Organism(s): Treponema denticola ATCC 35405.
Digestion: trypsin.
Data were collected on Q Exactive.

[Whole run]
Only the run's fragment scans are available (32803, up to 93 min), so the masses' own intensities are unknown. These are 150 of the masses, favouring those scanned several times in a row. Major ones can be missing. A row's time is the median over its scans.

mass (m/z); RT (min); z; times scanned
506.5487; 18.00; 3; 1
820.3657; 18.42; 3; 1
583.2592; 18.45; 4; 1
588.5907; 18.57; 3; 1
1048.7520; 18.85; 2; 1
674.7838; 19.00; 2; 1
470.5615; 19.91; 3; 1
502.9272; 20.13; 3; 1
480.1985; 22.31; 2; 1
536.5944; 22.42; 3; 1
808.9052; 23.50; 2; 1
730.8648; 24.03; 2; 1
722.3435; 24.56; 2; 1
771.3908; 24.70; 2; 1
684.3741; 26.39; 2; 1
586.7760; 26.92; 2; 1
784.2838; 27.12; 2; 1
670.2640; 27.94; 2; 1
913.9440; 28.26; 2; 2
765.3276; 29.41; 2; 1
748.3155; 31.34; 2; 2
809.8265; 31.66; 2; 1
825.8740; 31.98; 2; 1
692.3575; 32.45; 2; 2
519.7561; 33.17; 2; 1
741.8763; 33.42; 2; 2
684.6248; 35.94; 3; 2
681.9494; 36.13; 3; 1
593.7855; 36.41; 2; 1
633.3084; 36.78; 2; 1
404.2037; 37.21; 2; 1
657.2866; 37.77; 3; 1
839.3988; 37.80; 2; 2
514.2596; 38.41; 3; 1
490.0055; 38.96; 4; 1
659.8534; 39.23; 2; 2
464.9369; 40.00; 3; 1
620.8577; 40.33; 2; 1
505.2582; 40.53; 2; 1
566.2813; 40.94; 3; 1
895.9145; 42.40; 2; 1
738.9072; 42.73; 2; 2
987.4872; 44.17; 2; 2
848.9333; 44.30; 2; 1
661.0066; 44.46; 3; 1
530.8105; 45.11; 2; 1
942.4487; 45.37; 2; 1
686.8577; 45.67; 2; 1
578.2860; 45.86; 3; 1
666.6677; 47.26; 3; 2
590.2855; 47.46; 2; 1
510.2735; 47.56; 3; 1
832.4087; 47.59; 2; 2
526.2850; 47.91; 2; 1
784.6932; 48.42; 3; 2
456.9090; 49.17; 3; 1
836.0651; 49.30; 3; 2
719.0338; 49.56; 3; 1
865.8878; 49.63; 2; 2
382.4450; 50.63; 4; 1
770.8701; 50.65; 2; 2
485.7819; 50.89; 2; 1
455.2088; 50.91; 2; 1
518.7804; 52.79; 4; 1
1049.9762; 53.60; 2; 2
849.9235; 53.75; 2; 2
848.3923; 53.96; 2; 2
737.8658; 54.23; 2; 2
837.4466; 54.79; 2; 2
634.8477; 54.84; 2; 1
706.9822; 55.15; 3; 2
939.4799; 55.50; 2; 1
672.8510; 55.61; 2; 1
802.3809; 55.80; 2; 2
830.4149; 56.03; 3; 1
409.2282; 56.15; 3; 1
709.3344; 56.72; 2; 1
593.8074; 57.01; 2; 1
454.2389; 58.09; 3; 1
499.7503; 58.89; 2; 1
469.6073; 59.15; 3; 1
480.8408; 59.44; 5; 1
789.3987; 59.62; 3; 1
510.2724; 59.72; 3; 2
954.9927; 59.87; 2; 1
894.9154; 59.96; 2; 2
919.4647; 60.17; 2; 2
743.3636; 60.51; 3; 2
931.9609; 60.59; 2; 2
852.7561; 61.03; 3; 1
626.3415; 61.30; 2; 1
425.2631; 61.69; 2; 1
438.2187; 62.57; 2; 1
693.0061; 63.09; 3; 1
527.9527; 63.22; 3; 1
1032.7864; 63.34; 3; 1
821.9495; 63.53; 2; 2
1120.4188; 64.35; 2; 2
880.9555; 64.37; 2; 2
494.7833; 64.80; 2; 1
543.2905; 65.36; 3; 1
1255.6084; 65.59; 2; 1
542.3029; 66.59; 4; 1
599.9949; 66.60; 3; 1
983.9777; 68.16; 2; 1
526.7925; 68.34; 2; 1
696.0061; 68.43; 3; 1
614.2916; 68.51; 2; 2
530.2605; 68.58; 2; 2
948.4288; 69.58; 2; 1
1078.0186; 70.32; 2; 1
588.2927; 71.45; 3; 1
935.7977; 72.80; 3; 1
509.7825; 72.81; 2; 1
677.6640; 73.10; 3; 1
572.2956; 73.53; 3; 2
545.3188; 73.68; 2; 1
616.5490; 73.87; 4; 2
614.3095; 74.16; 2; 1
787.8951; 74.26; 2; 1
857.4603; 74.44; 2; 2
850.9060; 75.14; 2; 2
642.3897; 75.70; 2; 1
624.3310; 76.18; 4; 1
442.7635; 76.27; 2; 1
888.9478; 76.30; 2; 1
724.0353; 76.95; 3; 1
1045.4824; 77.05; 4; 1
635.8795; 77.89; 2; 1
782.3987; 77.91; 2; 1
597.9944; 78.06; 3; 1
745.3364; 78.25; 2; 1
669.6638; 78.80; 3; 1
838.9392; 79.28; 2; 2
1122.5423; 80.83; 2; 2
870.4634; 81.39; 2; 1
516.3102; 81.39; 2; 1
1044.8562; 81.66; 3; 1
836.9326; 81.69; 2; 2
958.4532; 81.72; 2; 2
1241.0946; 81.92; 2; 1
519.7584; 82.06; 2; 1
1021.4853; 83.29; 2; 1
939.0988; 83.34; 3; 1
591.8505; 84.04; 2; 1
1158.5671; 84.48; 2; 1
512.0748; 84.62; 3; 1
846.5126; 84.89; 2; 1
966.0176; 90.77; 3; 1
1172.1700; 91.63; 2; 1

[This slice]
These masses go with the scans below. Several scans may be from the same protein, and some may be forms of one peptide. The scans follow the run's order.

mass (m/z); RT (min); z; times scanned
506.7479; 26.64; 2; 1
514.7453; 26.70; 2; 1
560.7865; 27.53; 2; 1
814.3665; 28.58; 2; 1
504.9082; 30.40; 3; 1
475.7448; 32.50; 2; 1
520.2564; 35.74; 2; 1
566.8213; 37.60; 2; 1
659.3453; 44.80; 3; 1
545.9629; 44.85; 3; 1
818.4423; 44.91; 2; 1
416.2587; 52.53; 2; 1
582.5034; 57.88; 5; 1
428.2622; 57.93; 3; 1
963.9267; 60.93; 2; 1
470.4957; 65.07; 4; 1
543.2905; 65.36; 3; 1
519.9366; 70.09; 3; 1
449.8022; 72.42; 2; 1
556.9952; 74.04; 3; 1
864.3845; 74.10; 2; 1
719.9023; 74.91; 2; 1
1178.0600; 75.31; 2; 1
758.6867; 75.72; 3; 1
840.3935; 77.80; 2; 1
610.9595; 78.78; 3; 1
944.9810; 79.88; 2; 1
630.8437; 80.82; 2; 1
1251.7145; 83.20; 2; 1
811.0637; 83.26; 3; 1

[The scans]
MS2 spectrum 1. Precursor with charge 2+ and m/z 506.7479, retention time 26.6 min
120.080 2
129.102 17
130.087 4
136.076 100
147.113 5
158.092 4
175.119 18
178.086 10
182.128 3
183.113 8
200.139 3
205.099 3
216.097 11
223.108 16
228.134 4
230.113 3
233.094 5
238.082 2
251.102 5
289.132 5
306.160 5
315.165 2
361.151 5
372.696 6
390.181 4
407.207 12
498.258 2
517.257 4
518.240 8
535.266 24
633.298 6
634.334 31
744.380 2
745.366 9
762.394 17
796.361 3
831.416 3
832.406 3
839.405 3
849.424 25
Ranked matches: {"YSQVQTMR": "very strong"}
Ion assignments: {"175.119": "y1", "306.160": "y2", "407.207": "y3", "535.266": "y4", "634.334": "y5", "762.394": "y6", "849.424": "y7", "251.102": "b2", "158.092": "y1-17", "289.132": "y2-17", "390.181": "y3-17", "517.257": "y4-18", "518.240": "y4-17", "744.380": "y6-18", "745.366": "y6-17", "372.696": "y6-18(2+)", "831.416": "y7-18", "832.406": "y7-17", "233.094": "b2-18", "361.151": "b3-18", "223.108": "a2", "200.139": "QV-28 internal", "216.097": "SQ internal", "228.134": "QV internal", "230.113": "QT internal", "315.165": "SQV internal", "136.076": "Y immonium"}

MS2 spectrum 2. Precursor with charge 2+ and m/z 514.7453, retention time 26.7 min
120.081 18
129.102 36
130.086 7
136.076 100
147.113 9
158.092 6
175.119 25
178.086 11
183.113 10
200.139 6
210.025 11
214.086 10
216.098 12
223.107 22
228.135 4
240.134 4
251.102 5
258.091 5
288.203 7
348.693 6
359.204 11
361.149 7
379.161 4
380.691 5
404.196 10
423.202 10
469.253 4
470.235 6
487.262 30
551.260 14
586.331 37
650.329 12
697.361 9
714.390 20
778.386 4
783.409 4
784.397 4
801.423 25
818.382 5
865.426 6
Compared with scan 1, the neutral mass is about 15.99 Da heavier. The peaks in common include scan 1's b2 and y1. Moved by the same mass: scan 1's y3 to 423.202, y4 to 551.260, y5 to 650.329, y6 to 778.386, y7 to 865.426.
Ranked matches: {"YSQVQTM(ox)R": "very strong"}
Ion assignments: {"175.119": "y1", "423.202": "y3", "551.260": "y4", "650.329": "y5", "778.386": "y6", "865.426": "y7", "251.102": "b2", "379.161": "b3", "158.092": "y1-17", "359.204": "y3-64", "487.262": "y4-64", "586.331": "y5-64", "714.390": "y6-64", "380.691": "y6-18(2+)", "801.423": "y7-64", "361.149": "b3-18", "223.107": "a2", "200.139": "QV-28 internal", "216.098": "SQ internal", "228.135": "QV internal", "136.076": "Y immonium"}

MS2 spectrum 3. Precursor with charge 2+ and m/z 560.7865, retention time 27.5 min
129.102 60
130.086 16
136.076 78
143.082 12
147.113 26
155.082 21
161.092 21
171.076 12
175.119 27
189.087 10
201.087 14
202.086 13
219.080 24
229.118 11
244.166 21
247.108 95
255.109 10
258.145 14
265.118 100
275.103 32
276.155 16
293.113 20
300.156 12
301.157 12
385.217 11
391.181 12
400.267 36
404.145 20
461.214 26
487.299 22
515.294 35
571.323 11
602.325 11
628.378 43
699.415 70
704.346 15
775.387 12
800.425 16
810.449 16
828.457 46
Ranked matches: {"EYEALDRPK": "very strong"}
Ion assignments: {"147.113": "y1", "244.166": "y2", "400.267": "y3", "515.294": "y4", "628.378": "y5", "699.415": "y6", "828.457": "y7", "293.113": "b2", "129.102": "y1-18", "130.086": "y1-17", "810.449": "y7-18", "275.103": "b2-18", "404.145": "b3-18", "265.118": "a2", "201.087": "EA internal", "229.118": "LD internal", "300.156": "ALD internal", "385.217": "LDR internal", "136.076": "Y immonium"}

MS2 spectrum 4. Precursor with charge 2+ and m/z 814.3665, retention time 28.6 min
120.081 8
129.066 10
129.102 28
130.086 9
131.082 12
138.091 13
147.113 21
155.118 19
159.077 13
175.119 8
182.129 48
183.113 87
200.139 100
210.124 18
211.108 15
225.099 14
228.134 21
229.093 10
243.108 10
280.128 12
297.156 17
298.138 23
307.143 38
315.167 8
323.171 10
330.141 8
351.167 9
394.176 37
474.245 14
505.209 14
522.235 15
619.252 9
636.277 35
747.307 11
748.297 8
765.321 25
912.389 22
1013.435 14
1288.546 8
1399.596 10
Ranked matches: {"QVSANNTFENQSC(cam)K selected as M+1": "very strong"}
Ion assignments: {"147.113": "y1", "307.143": "y2", "394.176": "y3", "522.235": "y4", "636.277": "y5", "765.321": "y6", "912.389": "y7", "1013.435": "y8", "1399.596": "y12", "228.134": "b2", "315.167": "b3", "129.102": "y1-18", "130.086": "y1-17", "505.209": "y4-17", "619.252": "y5-17", "747.307": "y6-18", "748.297": "y6-17", "210.124": "b2-18", "211.108": "b2-17", "297.156": "b3-18", "298.138": "b3-17", "200.139": "a2", "131.082": "SA-28 internal", "159.077": "SA internal", "229.093": "NN internal", "243.108": "NQ internal", "330.141": "NNT internal", "120.081": "F immonium"}

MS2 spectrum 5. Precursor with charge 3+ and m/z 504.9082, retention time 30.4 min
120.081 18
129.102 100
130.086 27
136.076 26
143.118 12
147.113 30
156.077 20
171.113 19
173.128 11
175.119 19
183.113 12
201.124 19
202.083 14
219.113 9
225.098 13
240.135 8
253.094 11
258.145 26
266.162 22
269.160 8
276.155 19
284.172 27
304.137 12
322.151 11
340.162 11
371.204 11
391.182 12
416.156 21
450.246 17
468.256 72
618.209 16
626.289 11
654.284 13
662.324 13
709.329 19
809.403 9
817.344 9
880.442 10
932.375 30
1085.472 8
Ranked matches: {"IGGSLSDHYDPSHK": "strong"}
Ion assignments: {"147.113": "y1", "284.172": "y2", "371.204": "y3", "468.256": "y4", "1085.472": "y9", "171.113": "b2", "129.102": "y1-18", "130.086": "y1-17", "266.162": "y2-18", "450.246": "y4-18", "143.118": "a2", "202.083": "GGS internal", "240.135": "GSL-18 internal", "258.145": "GSL internal", "322.151": "PSH internal", "416.156": "DHY internal", "136.076": "Y immonium"}

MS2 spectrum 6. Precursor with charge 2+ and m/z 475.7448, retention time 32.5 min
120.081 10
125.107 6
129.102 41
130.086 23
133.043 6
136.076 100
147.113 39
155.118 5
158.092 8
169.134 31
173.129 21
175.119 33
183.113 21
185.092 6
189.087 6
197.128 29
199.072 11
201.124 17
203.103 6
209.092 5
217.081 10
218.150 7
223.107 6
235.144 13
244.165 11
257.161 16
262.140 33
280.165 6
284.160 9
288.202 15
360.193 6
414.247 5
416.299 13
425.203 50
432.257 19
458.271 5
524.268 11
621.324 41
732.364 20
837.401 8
Ranked matches: {"LSEPVYDK": "very strong"}
Ion assignments: {"147.113": "y1", "262.140": "y2", "425.203": "y3", "524.268": "y4", "621.324": "y5", "837.401": "y7", "201.124": "b2", "129.102": "y1-18", "130.086": "y1-17", "183.113": "b2-18", "173.129": "a2", "169.134": "PV-28 internal", "189.087": "SE-28 internal", "197.128": "PV internal", "199.072": "SE-18 internal", "217.081": "SE internal", "360.193": "PVY internal", "136.076": "Y immonium"}

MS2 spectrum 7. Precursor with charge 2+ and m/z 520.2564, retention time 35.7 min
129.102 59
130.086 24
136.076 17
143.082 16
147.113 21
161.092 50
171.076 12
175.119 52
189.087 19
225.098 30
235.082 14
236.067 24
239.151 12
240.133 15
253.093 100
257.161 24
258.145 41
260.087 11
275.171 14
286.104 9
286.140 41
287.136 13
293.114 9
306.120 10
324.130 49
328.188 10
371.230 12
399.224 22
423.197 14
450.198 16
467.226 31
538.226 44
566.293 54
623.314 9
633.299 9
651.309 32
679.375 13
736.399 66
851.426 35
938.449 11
Ranked matches: {"TSDGLVYER": "very strong"}
Ion assignments: {"175.119": "y1", "467.226": "y3", "566.293": "y4", "679.375": "y5", "736.399": "y6", "851.426": "y7", "938.449": "y8", "189.087": "b2", "287.136": "y2-17", "450.198": "y3-17", "171.076": "b2-18", "286.104": "b3-18", "161.092": "a2", "260.087": "SDG internal", "286.140": "DGL internal", "136.076": "Y immonium"}

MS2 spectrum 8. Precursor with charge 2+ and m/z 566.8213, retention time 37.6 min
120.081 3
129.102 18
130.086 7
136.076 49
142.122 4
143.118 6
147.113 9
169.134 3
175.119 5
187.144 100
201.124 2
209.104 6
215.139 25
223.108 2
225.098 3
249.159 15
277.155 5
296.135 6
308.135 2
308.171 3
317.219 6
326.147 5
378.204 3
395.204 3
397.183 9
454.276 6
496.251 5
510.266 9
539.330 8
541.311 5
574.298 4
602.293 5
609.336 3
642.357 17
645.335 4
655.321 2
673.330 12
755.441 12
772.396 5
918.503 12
Ranked matches: {"TLYLTSHAVK": "very strong"}
Ion assignments: {"147.113": "y1", "317.219": "y3", "454.276": "y4", "541.311": "y5", "642.357": "y6", "755.441": "y7", "918.503": "y8", "215.139": "b2", "378.204": "b3", "129.102": "y1-18", "130.086": "y1-17", "187.144": "a2", "209.104": "HA internal", "225.098": "SH internal", "249.159": "LY-28 internal", "277.155": "LY internal", "296.135": "SHA internal", "308.135": "TSH-18 internal", "308.171": "HAV internal", "326.147": "TSH internal", "395.204": "SHAV internal", "397.183": "TSHA internal", "136.076": "Y immonium"}

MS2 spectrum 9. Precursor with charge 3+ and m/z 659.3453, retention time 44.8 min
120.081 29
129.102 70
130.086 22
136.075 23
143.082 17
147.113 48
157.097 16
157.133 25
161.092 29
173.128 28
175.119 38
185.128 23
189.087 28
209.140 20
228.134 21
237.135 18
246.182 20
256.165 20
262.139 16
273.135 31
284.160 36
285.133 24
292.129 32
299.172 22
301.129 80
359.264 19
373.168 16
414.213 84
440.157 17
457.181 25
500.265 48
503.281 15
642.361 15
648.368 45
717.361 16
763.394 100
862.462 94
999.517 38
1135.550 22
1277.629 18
Ranked matches: {"TSIAAVGVAAHETGHAIQDK": "strong"}
Ion assignments: {"147.113": "y1", "262.139": "y2", "503.281": "y4", "1135.550": "y10", "1277.629": "y12", "717.361": "y14(2+)", "189.087": "b2", "129.102": "y1-18", "130.086": "y1-17", "373.168": "y3-17", "284.160": "b3-18", "161.092": "a2", "228.134": "AVG internal", "256.165": "IAA internal", "299.172": "AAVG internal"}

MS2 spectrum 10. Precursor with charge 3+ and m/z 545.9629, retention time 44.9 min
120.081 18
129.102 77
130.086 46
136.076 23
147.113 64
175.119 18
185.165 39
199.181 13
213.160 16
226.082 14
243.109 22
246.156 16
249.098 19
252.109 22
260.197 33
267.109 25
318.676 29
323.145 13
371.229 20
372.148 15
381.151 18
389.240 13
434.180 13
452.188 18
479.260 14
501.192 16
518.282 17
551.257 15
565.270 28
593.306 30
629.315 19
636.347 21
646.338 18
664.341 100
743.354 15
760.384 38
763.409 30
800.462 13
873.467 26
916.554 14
Ranked matches: {"VLEHNAVLNQEELK": "very strong"}
Ion assignments: {"147.113": "y1", "260.197": "y2", "389.240": "y3", "518.282": "y4", "646.338": "y5", "760.384": "y6", "873.467": "y7", "213.160": "b2", "479.260": "b4", "593.306": "b5", "664.341": "b6", "763.409": "b7", "129.102": "y1-18", "130.086": "y1-17", "371.229": "y3-18", "629.315": "y5-17", "743.354": "y6-17", "185.165": "a2", "636.347": "a6", "243.109": "NQ internal", "249.098": "EH-18 internal", "252.109": "HN internal", "267.109": "EH internal", "323.145": "HNA internal", "381.151": "EHN internal", "452.188": "EHNA internal", "501.192": "NQEE internal"}

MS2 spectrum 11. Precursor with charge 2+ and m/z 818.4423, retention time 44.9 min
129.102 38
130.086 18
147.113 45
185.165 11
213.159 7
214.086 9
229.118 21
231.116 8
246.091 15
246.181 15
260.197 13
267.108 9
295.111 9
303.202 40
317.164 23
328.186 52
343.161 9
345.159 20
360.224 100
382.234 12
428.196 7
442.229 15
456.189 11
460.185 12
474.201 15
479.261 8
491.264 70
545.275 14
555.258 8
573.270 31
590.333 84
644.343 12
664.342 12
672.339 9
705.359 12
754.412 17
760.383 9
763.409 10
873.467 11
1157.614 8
Same neutral mass as scan 10, at another charge and at about the same time. Recurring here: scan 10's b2, b4, b6, b7, y1, y2, y6 and y7.
Ranked matches: {"VLEHNAVLNQEELK": "very strong"}
Ion assignments: {"147.113": "y1", "260.197": "y2", "760.383": "y6", "873.467": "y7", "1157.614": "y10", "213.159": "b2", "479.261": "b4", "664.342": "b6", "763.409": "b7", "129.102": "y1-18", "130.086": "y1-17", "185.165": "a2"}

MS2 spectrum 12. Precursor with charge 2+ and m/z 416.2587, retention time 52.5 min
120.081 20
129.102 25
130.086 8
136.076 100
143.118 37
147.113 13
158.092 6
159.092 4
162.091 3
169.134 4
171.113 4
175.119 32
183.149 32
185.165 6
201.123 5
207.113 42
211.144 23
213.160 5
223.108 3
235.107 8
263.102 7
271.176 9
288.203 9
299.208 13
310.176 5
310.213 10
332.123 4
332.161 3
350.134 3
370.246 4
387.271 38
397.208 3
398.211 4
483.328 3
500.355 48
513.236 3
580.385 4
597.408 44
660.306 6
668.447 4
Ranked matches: {"YAPLVLR": "very strong"}
Ion assignments: {"175.119": "y1", "288.203": "y2", "387.271": "y3", "500.355": "y4", "597.408": "y5", "299.208": "y5(2+)", "668.447": "y6", "235.107": "b2", "332.161": "b3", "158.092": "y1-17", "271.176": "y2-17", "370.246": "y3-17", "483.328": "y4-17", "580.385": "y5-17", "207.113": "a2", "183.149": "PL-28 internal", "185.165": "LV-28 internal", "211.144": "PL internal", "213.160": "LV internal", "310.213": "PLV internal", "136.076": "Y immonium"}

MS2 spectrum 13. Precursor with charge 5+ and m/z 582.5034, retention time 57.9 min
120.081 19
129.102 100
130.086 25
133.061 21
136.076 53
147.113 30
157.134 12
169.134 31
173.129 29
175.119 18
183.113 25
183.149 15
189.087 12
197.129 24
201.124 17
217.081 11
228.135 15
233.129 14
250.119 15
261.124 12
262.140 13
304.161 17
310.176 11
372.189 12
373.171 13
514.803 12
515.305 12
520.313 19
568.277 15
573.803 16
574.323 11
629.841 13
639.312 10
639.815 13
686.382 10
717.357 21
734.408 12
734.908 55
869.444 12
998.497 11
Ranked matches: {"LSEPVYDKTSIAAVGVAAHETGHAIQDK selected as M+1": "strong"}
Ion assignments: {"147.113": "y1", "262.140": "y2", "574.323": "y5", "869.444": "y8", "998.497": "y9", "568.277": "y10(2+)", "639.312": "y12(2+)", "717.357": "y14(2+)", "201.124": "b2", "129.102": "y1-18", "130.086": "y1-17", "372.189": "y3-18", "373.171": "y3-17", "183.113": "b2-18", "173.129": "a2", "228.135": "AVG internal", "136.076": "Y immonium", "639.815": "y12(2+) iso1"}

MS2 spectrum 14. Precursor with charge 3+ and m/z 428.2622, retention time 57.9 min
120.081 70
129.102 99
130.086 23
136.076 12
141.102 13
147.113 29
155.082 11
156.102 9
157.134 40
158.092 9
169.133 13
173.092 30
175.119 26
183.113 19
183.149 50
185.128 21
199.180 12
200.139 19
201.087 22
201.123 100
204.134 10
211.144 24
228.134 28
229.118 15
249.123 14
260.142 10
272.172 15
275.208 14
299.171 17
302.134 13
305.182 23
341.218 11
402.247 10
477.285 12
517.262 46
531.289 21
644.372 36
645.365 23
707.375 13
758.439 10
Ranked matches: {"IALNLLKPDTGK": "very strong"}
Ion assignments: {"147.113": "y1", "204.134": "y2", "305.182": "y3", "517.262": "y5", "758.439": "y7", "185.128": "b2", "129.102": "y1-18", "130.086": "y1-17", "157.134": "a2", "299.171": "ALN internal", "341.218": "LNL internal"}

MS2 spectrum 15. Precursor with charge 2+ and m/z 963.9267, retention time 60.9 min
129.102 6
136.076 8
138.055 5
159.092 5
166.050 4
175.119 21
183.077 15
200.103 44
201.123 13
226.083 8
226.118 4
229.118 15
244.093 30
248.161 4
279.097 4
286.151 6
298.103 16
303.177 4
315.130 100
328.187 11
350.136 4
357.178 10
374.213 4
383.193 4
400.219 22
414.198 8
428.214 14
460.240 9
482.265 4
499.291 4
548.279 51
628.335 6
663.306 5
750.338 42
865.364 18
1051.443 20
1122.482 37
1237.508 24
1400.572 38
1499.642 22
Ranked matches: {"AQDIVYDAWDSDSSAQR": "very strong"}
Ion assignments: {"175.119": "y1", "303.177": "y2", "374.213": "y3", "548.279": "y5", "663.306": "y6", "750.338": "y7", "865.364": "y8", "1051.443": "y9", "1122.482": "y10", "1237.508": "y11", "1400.572": "y12", "1499.642": "y13", "200.103": "b2", "315.130": "b3", "428.214": "b4", "286.151": "y2-17", "183.077": "b2-17", "298.103": "b3-17", "400.219": "a4", "201.123": "DI-28 internal", "229.118": "DI internal", "244.093": "QD internal", "279.097": "YD internal", "328.187": "DIV internal", "350.136": "YDA internal", "357.178": "QDI internal", "136.076": "Y immonium", "159.092": "W immonium"}

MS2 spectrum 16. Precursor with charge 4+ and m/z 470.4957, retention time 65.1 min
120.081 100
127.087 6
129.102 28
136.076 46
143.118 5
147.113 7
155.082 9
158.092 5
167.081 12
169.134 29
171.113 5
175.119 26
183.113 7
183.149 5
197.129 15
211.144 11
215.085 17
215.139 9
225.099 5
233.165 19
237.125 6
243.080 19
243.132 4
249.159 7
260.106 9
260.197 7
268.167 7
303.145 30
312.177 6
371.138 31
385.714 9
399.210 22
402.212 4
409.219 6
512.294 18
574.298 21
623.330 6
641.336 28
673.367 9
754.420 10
Ranked matches: {"FLDDKELTYIEISHR": "strong"}
Ion assignments: {"175.119": "y1", "312.177": "y2", "399.210": "y3", "512.294": "y4", "641.336": "y5", "754.420": "y6", "158.092": "y1-17", "623.330": "y5-18", "233.165": "a2", "197.129": "LT-18 internal", "215.139": "LT internal", "225.099": "SH internal", "243.132": "EL internal", "120.081": "F immonium", "136.076": "Y immonium"}

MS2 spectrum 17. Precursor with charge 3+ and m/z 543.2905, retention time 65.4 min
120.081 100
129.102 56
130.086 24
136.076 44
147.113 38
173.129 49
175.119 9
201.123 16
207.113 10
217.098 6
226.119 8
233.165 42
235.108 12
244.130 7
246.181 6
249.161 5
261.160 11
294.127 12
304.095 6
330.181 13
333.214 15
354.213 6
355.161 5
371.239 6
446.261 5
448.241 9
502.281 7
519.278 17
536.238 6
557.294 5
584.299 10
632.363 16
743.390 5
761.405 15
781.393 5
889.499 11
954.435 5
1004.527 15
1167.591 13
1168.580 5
Ranked matches: {"IFSLYDKEIADSVK": "very strong"}
Ion assignments: {"147.113": "y1", "246.181": "y2", "333.214": "y3", "448.241": "y4", "519.278": "y5", "632.363": "y6", "761.405": "y7", "889.499": "y8", "1004.527": "y9", "1167.591": "y10", "584.299": "y10(2+)", "261.160": "b2", "129.102": "y1-18", "130.086": "y1-17", "743.390": "y7-18", "330.181": "b3-18", "233.165": "a2", "173.129": "SL-28 internal", "201.123": "SL internal", "207.113": "FS-28 internal", "217.098": "FS-18 internal", "235.108": "FS internal", "244.130": "DK internal", "536.238": "YDKE internal", "120.081": "F immonium", "136.076": "Y immonium"}

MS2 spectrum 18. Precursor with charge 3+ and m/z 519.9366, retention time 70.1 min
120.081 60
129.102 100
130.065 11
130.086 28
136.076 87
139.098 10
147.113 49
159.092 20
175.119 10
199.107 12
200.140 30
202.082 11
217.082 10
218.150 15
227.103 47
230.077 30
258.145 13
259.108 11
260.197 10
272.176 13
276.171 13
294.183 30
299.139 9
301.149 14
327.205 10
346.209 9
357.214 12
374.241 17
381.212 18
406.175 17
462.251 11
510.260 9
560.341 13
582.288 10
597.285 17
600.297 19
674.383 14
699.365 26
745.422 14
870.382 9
Ranked matches: {"FKWLLGDTSEYAK": "very strong"}
Ion assignments: {"147.113": "y1", "218.150": "y2", "381.212": "y3", "510.260": "y4", "597.285": "y5", "870.382": "y8", "276.171": "b2", "462.251": "b3", "129.102": "y1-18", "130.086": "y1-17", "200.140": "y2-18", "120.081": "F immonium", "136.076": "Y immonium", "159.092": "W immonium"}

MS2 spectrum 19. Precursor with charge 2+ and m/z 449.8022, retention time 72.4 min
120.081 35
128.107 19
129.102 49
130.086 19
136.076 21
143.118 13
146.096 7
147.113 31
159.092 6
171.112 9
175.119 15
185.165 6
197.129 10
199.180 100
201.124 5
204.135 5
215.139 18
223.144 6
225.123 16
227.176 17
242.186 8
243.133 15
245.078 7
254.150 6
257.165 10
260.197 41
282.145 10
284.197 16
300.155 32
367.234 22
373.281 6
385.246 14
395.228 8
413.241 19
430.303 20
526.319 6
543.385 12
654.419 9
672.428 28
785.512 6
Ranked matches: {"LIEIGILK": "very strong"}
Ion assignments: {"147.113": "y1", "260.197": "y2", "373.281": "y3", "430.303": "y4", "543.385": "y5", "672.428": "y6", "785.512": "y7", "227.176": "b2", "526.319": "b5", "129.102": "y1-18", "130.086": "y1-17", "242.186": "y2-18", "654.419": "y6-18", "199.180": "a2", "143.118": "IG-28 internal", "171.112": "IG internal", "215.139": "IE-28 internal", "225.123": "IE-18 internal", "243.133": "IE internal", "282.145": "EIG-18 internal", "284.197": "IGI internal", "300.155": "EIG internal", "413.241": "IEIG internal"}

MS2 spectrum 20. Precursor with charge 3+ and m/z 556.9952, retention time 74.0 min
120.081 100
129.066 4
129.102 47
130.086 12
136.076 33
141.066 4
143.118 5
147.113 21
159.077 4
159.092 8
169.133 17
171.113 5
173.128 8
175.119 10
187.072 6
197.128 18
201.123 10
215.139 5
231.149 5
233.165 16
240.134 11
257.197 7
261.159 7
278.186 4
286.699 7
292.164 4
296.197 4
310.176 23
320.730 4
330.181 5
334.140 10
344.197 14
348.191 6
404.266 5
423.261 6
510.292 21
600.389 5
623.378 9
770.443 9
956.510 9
Ranked matches: {"KKPVFLGEFISLYK": "very strong"}
Ion assignments: {"147.113": "y1", "310.176": "y2", "423.261": "y3", "510.292": "y4", "623.378": "y5", "770.443": "y6", "956.510": "y8", "257.197": "b2", "129.102": "b2(2+)", "600.389": "b5", "130.086": "y1-17", "292.164": "y2-18", "143.118": "LG-28 internal", "159.077": "GE-28 internal", "169.133": "PV-28 internal", "171.113": "LG internal", "173.128": "IS-28 internal", "187.072": "GE internal", "197.128": "PV internal", "201.123": "IS internal", "233.165": "FL-28 internal", "261.159": "FL internal", "330.181": "FIS-18 internal", "334.140": "GEF internal", "344.197": "PVF internal", "348.191": "FIS internal", "120.081": "F immonium", "136.076": "Y immonium"}

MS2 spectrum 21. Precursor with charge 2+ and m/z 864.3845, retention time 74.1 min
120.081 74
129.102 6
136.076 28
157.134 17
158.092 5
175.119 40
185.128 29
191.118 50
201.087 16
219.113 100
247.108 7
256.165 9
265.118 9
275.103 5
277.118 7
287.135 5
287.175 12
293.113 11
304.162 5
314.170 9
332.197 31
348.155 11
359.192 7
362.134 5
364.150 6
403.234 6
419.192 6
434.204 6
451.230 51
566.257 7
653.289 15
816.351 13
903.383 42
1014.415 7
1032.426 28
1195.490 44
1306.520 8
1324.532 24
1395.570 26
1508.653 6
Ranked matches: unknown

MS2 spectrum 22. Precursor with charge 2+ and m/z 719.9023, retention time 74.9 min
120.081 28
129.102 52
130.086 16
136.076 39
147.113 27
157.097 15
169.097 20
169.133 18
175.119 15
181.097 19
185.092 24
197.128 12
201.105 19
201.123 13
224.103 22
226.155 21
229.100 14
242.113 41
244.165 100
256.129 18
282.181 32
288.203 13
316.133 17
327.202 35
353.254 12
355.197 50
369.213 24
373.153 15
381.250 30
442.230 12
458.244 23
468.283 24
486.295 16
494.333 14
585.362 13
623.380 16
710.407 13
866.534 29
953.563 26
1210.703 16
Ranked matches: {"MPSGISPALVLEPK": "very strong"}
Ion assignments: {"147.113": "y1", "244.165": "y2", "486.295": "y4", "585.362": "y5", "866.534": "y8", "953.563": "y9", "1210.703": "y12", "229.100": "b2", "316.133": "b3", "373.153": "b4", "129.102": "y1-18", "130.086": "y1-17", "226.155": "y2-18", "355.197": "y3-18", "468.283": "y4-18", "201.105": "a2", "224.103": "PSG-18 internal", "242.113": "PSG internal", "256.129": "SPA internal", "282.181": "PAL internal", "369.213": "ISPA internal", "381.250": "PALV internal", "442.230": "PSGIS internal", "494.333": "PALVL internal", "623.380": "PALVLE internal"}

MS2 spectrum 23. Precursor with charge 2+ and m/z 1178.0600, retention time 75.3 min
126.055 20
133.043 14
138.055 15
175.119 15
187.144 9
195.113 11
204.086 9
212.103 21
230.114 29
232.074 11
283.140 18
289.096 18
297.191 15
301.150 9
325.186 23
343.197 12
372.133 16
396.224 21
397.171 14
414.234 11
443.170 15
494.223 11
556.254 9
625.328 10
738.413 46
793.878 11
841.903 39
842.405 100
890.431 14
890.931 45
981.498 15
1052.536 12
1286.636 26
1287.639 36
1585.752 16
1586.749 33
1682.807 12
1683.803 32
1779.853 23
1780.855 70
Ranked matches: {"GATIAC(cam)PPPSDSFAGADIYSSLR selected as M+2": "very strong"}
Ion assignments: {"175.119": "y1", "625.328": "y5", "738.413": "y6", "981.498": "y9", "1052.536": "y10", "1286.636": "y12", "1585.752": "y15", "1682.807": "y16", "841.903": "y16(2+)", "1779.853": "y17", "890.431": "y17(2+)", "230.114": "b3", "343.197": "b4", "414.234": "b5", "212.103": "b3-18", "325.186": "b4-18", "396.224": "b5-18", "556.254": "b6-18", "195.113": "PP internal", "232.074": "AC(cam) internal", "397.171": "PPSD internal", "494.223": "PPPSD internal", "133.043": "C(cam) immonium", "842.405": "y16(2+) iso1", "890.931": "y17(2+) iso1", "1287.639": "y12 iso1", "1586.749": "y15 iso1", "1683.803": "y16 iso1", "1780.855": "y17 iso1"}

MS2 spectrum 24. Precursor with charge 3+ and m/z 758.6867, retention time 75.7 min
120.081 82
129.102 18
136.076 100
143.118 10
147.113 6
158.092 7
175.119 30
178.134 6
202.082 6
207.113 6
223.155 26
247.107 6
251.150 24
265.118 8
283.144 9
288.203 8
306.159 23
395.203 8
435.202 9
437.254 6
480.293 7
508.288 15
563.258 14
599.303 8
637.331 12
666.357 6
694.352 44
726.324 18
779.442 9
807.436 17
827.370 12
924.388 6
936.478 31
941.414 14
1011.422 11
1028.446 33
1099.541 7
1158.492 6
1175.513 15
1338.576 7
Ranked matches: {"HISGLEGIEYFSNTYQEMR": "very strong"}
Ion assignments: {"175.119": "y1", "306.159": "y2", "435.202": "y3", "563.258": "y4", "726.324": "y5", "827.370": "y6", "941.414": "y7", "1028.446": "y8", "1175.513": "y9", "1338.576": "y10", "251.150": "b2", "395.203": "b4", "508.288": "b5", "637.331": "b6", "694.352": "b7", "807.436": "b8", "936.478": "b9", "1099.541": "b10", "158.092": "y1-17", "924.388": "y7-17", "1011.422": "y8-17", "1158.492": "y9-17", "223.155": "a2", "480.293": "a5", "666.357": "a7", "779.442": "a8", "202.082": "SN internal", "247.107": "TY-18 internal", "265.118": "TY internal", "120.081": "F immonium", "136.076": "Y immonium"}

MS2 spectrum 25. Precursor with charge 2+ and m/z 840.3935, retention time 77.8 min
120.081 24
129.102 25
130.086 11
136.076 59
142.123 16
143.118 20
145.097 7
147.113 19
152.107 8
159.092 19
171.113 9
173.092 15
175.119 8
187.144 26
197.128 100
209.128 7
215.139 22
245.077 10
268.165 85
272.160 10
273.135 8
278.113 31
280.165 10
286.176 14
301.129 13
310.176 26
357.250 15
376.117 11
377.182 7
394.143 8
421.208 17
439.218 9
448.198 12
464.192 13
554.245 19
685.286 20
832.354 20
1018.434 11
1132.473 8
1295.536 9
Ranked matches: {"LTAVYNWFMDEYK": "very strong"}
Ion assignments: {"147.113": "y1", "310.176": "y2", "439.218": "y3", "554.245": "y4", "685.286": "y5", "832.354": "y6", "1018.434": "y7", "1132.473": "y8", "1295.536": "y9", "215.139": "b2", "286.176": "b3", "129.102": "y1-18", "130.086": "y1-17", "421.208": "y3-18", "197.128": "b2-18", "268.165": "b3-18", "187.144": "a2", "143.118": "AV-28 internal", "145.097": "TA-28 internal", "171.113": "AV internal", "173.092": "TA internal", "245.077": "DE internal", "272.160": "TAV internal", "273.135": "NW-28 internal", "278.113": "YN internal", "301.129": "NW internal", "376.117": "MDE internal", "377.182": "VYN internal", "394.143": "FMD internal", "448.198": "NWF internal", "464.192": "YNW internal", "120.081": "F immonium", "136.076": "Y immonium", "159.092": "W immonium"}

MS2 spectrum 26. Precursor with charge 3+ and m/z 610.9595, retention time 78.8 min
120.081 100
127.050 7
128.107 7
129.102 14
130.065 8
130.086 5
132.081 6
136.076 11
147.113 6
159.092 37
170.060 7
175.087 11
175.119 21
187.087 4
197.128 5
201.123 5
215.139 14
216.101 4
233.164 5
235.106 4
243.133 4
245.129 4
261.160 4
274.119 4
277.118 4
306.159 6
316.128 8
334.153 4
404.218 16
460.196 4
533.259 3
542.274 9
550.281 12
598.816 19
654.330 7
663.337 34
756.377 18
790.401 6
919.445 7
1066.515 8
Ranked matches: {"GDFWEIFETRPFMR": "very strong"}
Ion assignments: {"175.119": "y1", "306.159": "y2", "550.281": "y4", "404.218": "y6(2+)", "542.274": "y8(2+)", "598.816": "y9(2+)", "663.337": "y10(2+)", "756.377": "y11(2+)", "533.259": "y4-17", "790.401": "y6-17", "919.445": "y7-17", "1066.515": "y8-17", "654.330": "y10-18(2+)", "215.139": "EI-28 internal", "233.164": "IF-28 internal", "243.133": "EI internal", "245.129": "PF internal", "261.160": "IF internal", "277.118": "FE internal", "316.128": "WE internal", "334.153": "FW internal", "120.081": "F immonium", "159.092": "W immonium"}

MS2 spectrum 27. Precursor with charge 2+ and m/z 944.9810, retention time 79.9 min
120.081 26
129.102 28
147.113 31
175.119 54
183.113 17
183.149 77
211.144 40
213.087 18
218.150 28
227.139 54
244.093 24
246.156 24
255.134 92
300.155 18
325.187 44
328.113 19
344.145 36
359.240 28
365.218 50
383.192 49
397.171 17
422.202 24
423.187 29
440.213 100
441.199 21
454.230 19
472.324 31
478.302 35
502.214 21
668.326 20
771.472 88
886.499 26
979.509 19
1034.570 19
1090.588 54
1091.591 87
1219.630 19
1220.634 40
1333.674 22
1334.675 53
Ranked matches: {"IDDPLNEGFDGLEILAR selected as M+2": "very strong"}
Ion assignments: {"175.119": "y1", "246.156": "y2", "359.240": "y3", "472.324": "y4", "771.472": "y7", "886.499": "y8", "1090.588": "y10", "1219.630": "y11", "1333.674": "y12", "344.145": "b3", "441.199": "b4", "668.326": "b6", "423.187": "b4-18", "300.155": "GLE internal", "325.187": "PLN internal", "328.113": "DDP internal", "440.213": "DPLN internal", "454.230": "PLNE internal", "120.081": "F immonium", "1091.591": "y10 iso1", "1220.634": "y11 iso1", "1334.675": "y12 iso1"}

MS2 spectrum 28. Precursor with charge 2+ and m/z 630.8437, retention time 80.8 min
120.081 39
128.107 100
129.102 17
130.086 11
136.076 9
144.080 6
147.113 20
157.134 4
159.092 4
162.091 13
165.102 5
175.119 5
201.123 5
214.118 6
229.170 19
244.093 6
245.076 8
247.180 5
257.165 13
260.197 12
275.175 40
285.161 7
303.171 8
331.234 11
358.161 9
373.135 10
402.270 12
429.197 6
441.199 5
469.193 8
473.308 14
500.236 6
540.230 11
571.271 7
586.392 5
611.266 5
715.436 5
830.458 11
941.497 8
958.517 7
Ranked matches: no reliable match

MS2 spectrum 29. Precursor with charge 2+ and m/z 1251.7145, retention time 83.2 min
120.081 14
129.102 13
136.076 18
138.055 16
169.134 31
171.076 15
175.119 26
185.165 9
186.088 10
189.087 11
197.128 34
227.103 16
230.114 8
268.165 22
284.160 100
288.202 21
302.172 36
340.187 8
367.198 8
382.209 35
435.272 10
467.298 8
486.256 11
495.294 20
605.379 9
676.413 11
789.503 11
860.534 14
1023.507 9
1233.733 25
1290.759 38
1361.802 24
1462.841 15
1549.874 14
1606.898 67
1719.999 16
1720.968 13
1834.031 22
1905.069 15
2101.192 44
Ranked matches: {"STLVPVANIGSTAGPYLALAGIIFR selected as M+1": "very strong"}
Ion assignments: {"175.119": "y1", "435.272": "y3", "605.379": "y5", "676.413": "y6", "789.503": "y7", "860.534": "y8", "1233.733": "y11", "1290.759": "y12", "1361.802": "y13", "1462.841": "y14", "1549.874": "y15", "1606.898": "y16", "1719.999": "y17", "1834.031": "y18", "1905.069": "y19", "2101.192": "y21", "189.087": "b2", "302.172": "b3", "171.076": "b2-18", "284.160": "b3-18", "169.134": "VP-28 internal", "186.088": "AN internal", "197.128": "VP internal", "230.114": "TAG internal", "268.165": "PVA internal", "382.209": "PVAN internal", "495.294": "PVANI internal", "120.081": "F immonium", "136.076": "Y immonium"}

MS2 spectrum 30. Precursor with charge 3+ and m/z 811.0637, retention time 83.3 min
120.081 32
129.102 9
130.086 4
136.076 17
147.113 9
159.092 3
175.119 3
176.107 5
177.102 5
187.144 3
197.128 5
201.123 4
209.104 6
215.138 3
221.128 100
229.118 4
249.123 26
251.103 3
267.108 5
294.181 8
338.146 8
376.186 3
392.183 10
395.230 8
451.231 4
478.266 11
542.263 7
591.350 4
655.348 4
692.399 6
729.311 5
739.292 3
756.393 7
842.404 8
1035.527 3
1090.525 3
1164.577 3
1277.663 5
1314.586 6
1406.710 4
Ranked matches: {"TFLDYIAHEIEDDITIM(ox)TFK": "strong"}
Ion assignments: {"147.113": "y1", "294.181": "y2", "395.230": "y3", "542.263": "y4", "655.348": "y5", "756.393": "y6", "249.123": "b2", "1090.525": "b9", "129.102": "y1-18", "130.086": "y1-17", "478.266": "y4-64", "591.350": "y5-64", "692.399": "y6-64", "1164.577": "y10-64", "1277.663": "y11-64", "1406.710": "y12-64", "221.128": "a2", "187.144": "IT-28 internal", "197.128": "IT-18 internal", "201.123": "LD-28 internal", "209.104": "AH internal", "215.138": "IT internal", "229.118": "LD internal", "267.108": "HE internal", "338.146": "AHE internal", "376.186": "FLD internal", "392.183": "LDY internal", "451.231": "IAHE internal", "120.081": "F immonium", "136.076": "Y immonium"}

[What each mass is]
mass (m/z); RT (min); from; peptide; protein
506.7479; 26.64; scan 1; YSQVQTMR; Neutral zinc metallopeptidase (Q73KQ4)
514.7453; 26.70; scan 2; YSQVQTM(ox)R; Neutral zinc metallopeptidase (Q73KQ4)
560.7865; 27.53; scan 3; EYEALDRPK; purE
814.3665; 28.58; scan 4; QVSANNTFENQSC(cam)K selected as M+1; ABC transporter, ATP-binding/permease protein (Q73QS0)
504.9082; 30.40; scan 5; IGGSLSDHYDPSHK; Neutral zinc metallopeptidase (Q73KQ4)
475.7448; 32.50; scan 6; LSEPVYDK; Neutral zinc metallopeptidase (Q73KQ4)
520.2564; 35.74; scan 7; TSDGLVYER; Uncharacterized protein (Q73JM5)
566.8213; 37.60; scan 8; TLYLTSHAVK; Uncharacterized protein (Q73JM5)
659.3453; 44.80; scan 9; TSIAAVGVAAHETGHAIQDK; Neutral zinc metallopeptidase (Q73KQ4)
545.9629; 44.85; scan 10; VLEHNAVLNQEELK; Neutral zinc metallopeptidase (Q73KQ4)
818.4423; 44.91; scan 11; VLEHNAVLNQEELK; Neutral zinc metallopeptidase (Q73KQ4)
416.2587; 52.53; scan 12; YAPLVLR; Neutral zinc metallopeptidase (Q73KQ4)
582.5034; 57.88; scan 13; LSEPVYDKTSIAAVGVAAHETGHAIQDK selected as M+1; Neutral zinc metallopeptidase (Q73KQ4)
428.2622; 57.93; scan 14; IALNLLKPDTGK; ABC transporter, ATP-binding/permease protein (Q73QS0)
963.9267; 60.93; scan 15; AQDIVYDAWDSDSSAQR; Uncharacterized protein (Q73J35)
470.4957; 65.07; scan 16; FLDDKELTYIEISHR; ABC transporter, ATP-binding/permease protein (Q73QS0)
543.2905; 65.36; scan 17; IFSLYDKEIADSVK; purE
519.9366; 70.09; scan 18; FKWLLGDTSEYAK; Sigma factor regulatory protein, putative (Q73Q13)
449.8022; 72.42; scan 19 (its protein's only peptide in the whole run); LIEIGILK; ABC transporter, ATP-binding protein (Q73QG8) (rests on one peptide)
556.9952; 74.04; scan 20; KKPVFLGEFISLYK; Uncharacterized protein (Q73JM5)
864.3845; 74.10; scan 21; unknown; -
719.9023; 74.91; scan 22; MPSGISPALVLEPK; purE
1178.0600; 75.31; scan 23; GATIAC(cam)PPPSDSFAGADIYSSLR selected as M+2; purE
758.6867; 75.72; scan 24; HISGLEGIEYFSNTYQEMR; Uncharacterized protein (Q73JM5)
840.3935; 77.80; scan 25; LTAVYNWFMDEYK; Uncharacterized protein (Q73JM5)
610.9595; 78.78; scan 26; GDFWEIFETRPFMR; Uncharacterized protein (Q73J35)
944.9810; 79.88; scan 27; IDDPLNEGFDGLEILAR selected as M+2; Uncharacterized protein (Q73JM5)
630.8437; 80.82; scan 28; unknown; -
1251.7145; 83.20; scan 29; STLVPVANIGSTAGPYLALAGIIFR selected as M+1; Neutral zinc metallopeptidase (Q73KQ4)
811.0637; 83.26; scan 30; TFLDYIAHEIEDDITIM(ox)TFK; Sigma factor regulatory protein, putative (Q73Q13)

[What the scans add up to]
- Scans 1, 2, 5, 6, 9, 10, 11, 12, 13 and 29: 8 peptides of Neutral zinc metallopeptidase (TDE_2163, Q73KQ4). These scans cover residues 32-39, 64-77, 81-108, 111-142 and 178-191 of its 226 residues.
- Scans 3, 17, 22 and 23: 4 peptides of Phosphoribosylaminoimidazole carboxylase (purE, Q73PV9). These scans cover residues 52-60, 82-118 and 127-140 of its 159 residues.
- Scans 4, 14 and 16: 3 peptides of ABC transporter, ATP-binding/permease protein (TDE_0373, Q73QS0). These scans cover residues 205-218, 362-373 and 483-497 of its 523 residues.
- Scans 7, 8, 20, 24, 25 and 27: 6 peptides of Uncharacterized protein (TDE_2392, Q73JM5). These scans cover residues 22-35, 50-78, 82-107 and 195-207 of its 225 residues.
- Scans 15 and 26: 2 peptides of Uncharacterized protein (TDE_2741, Q73J35). These scans cover residues 22-38 and 94-107 of its 259 residues.
- Scans 18 and 30: 2 peptides of Sigma factor regulatory protein, putative (TDE_0631, Q73Q13). These scans cover residues 289-301 and 687-706 of its 708 residues.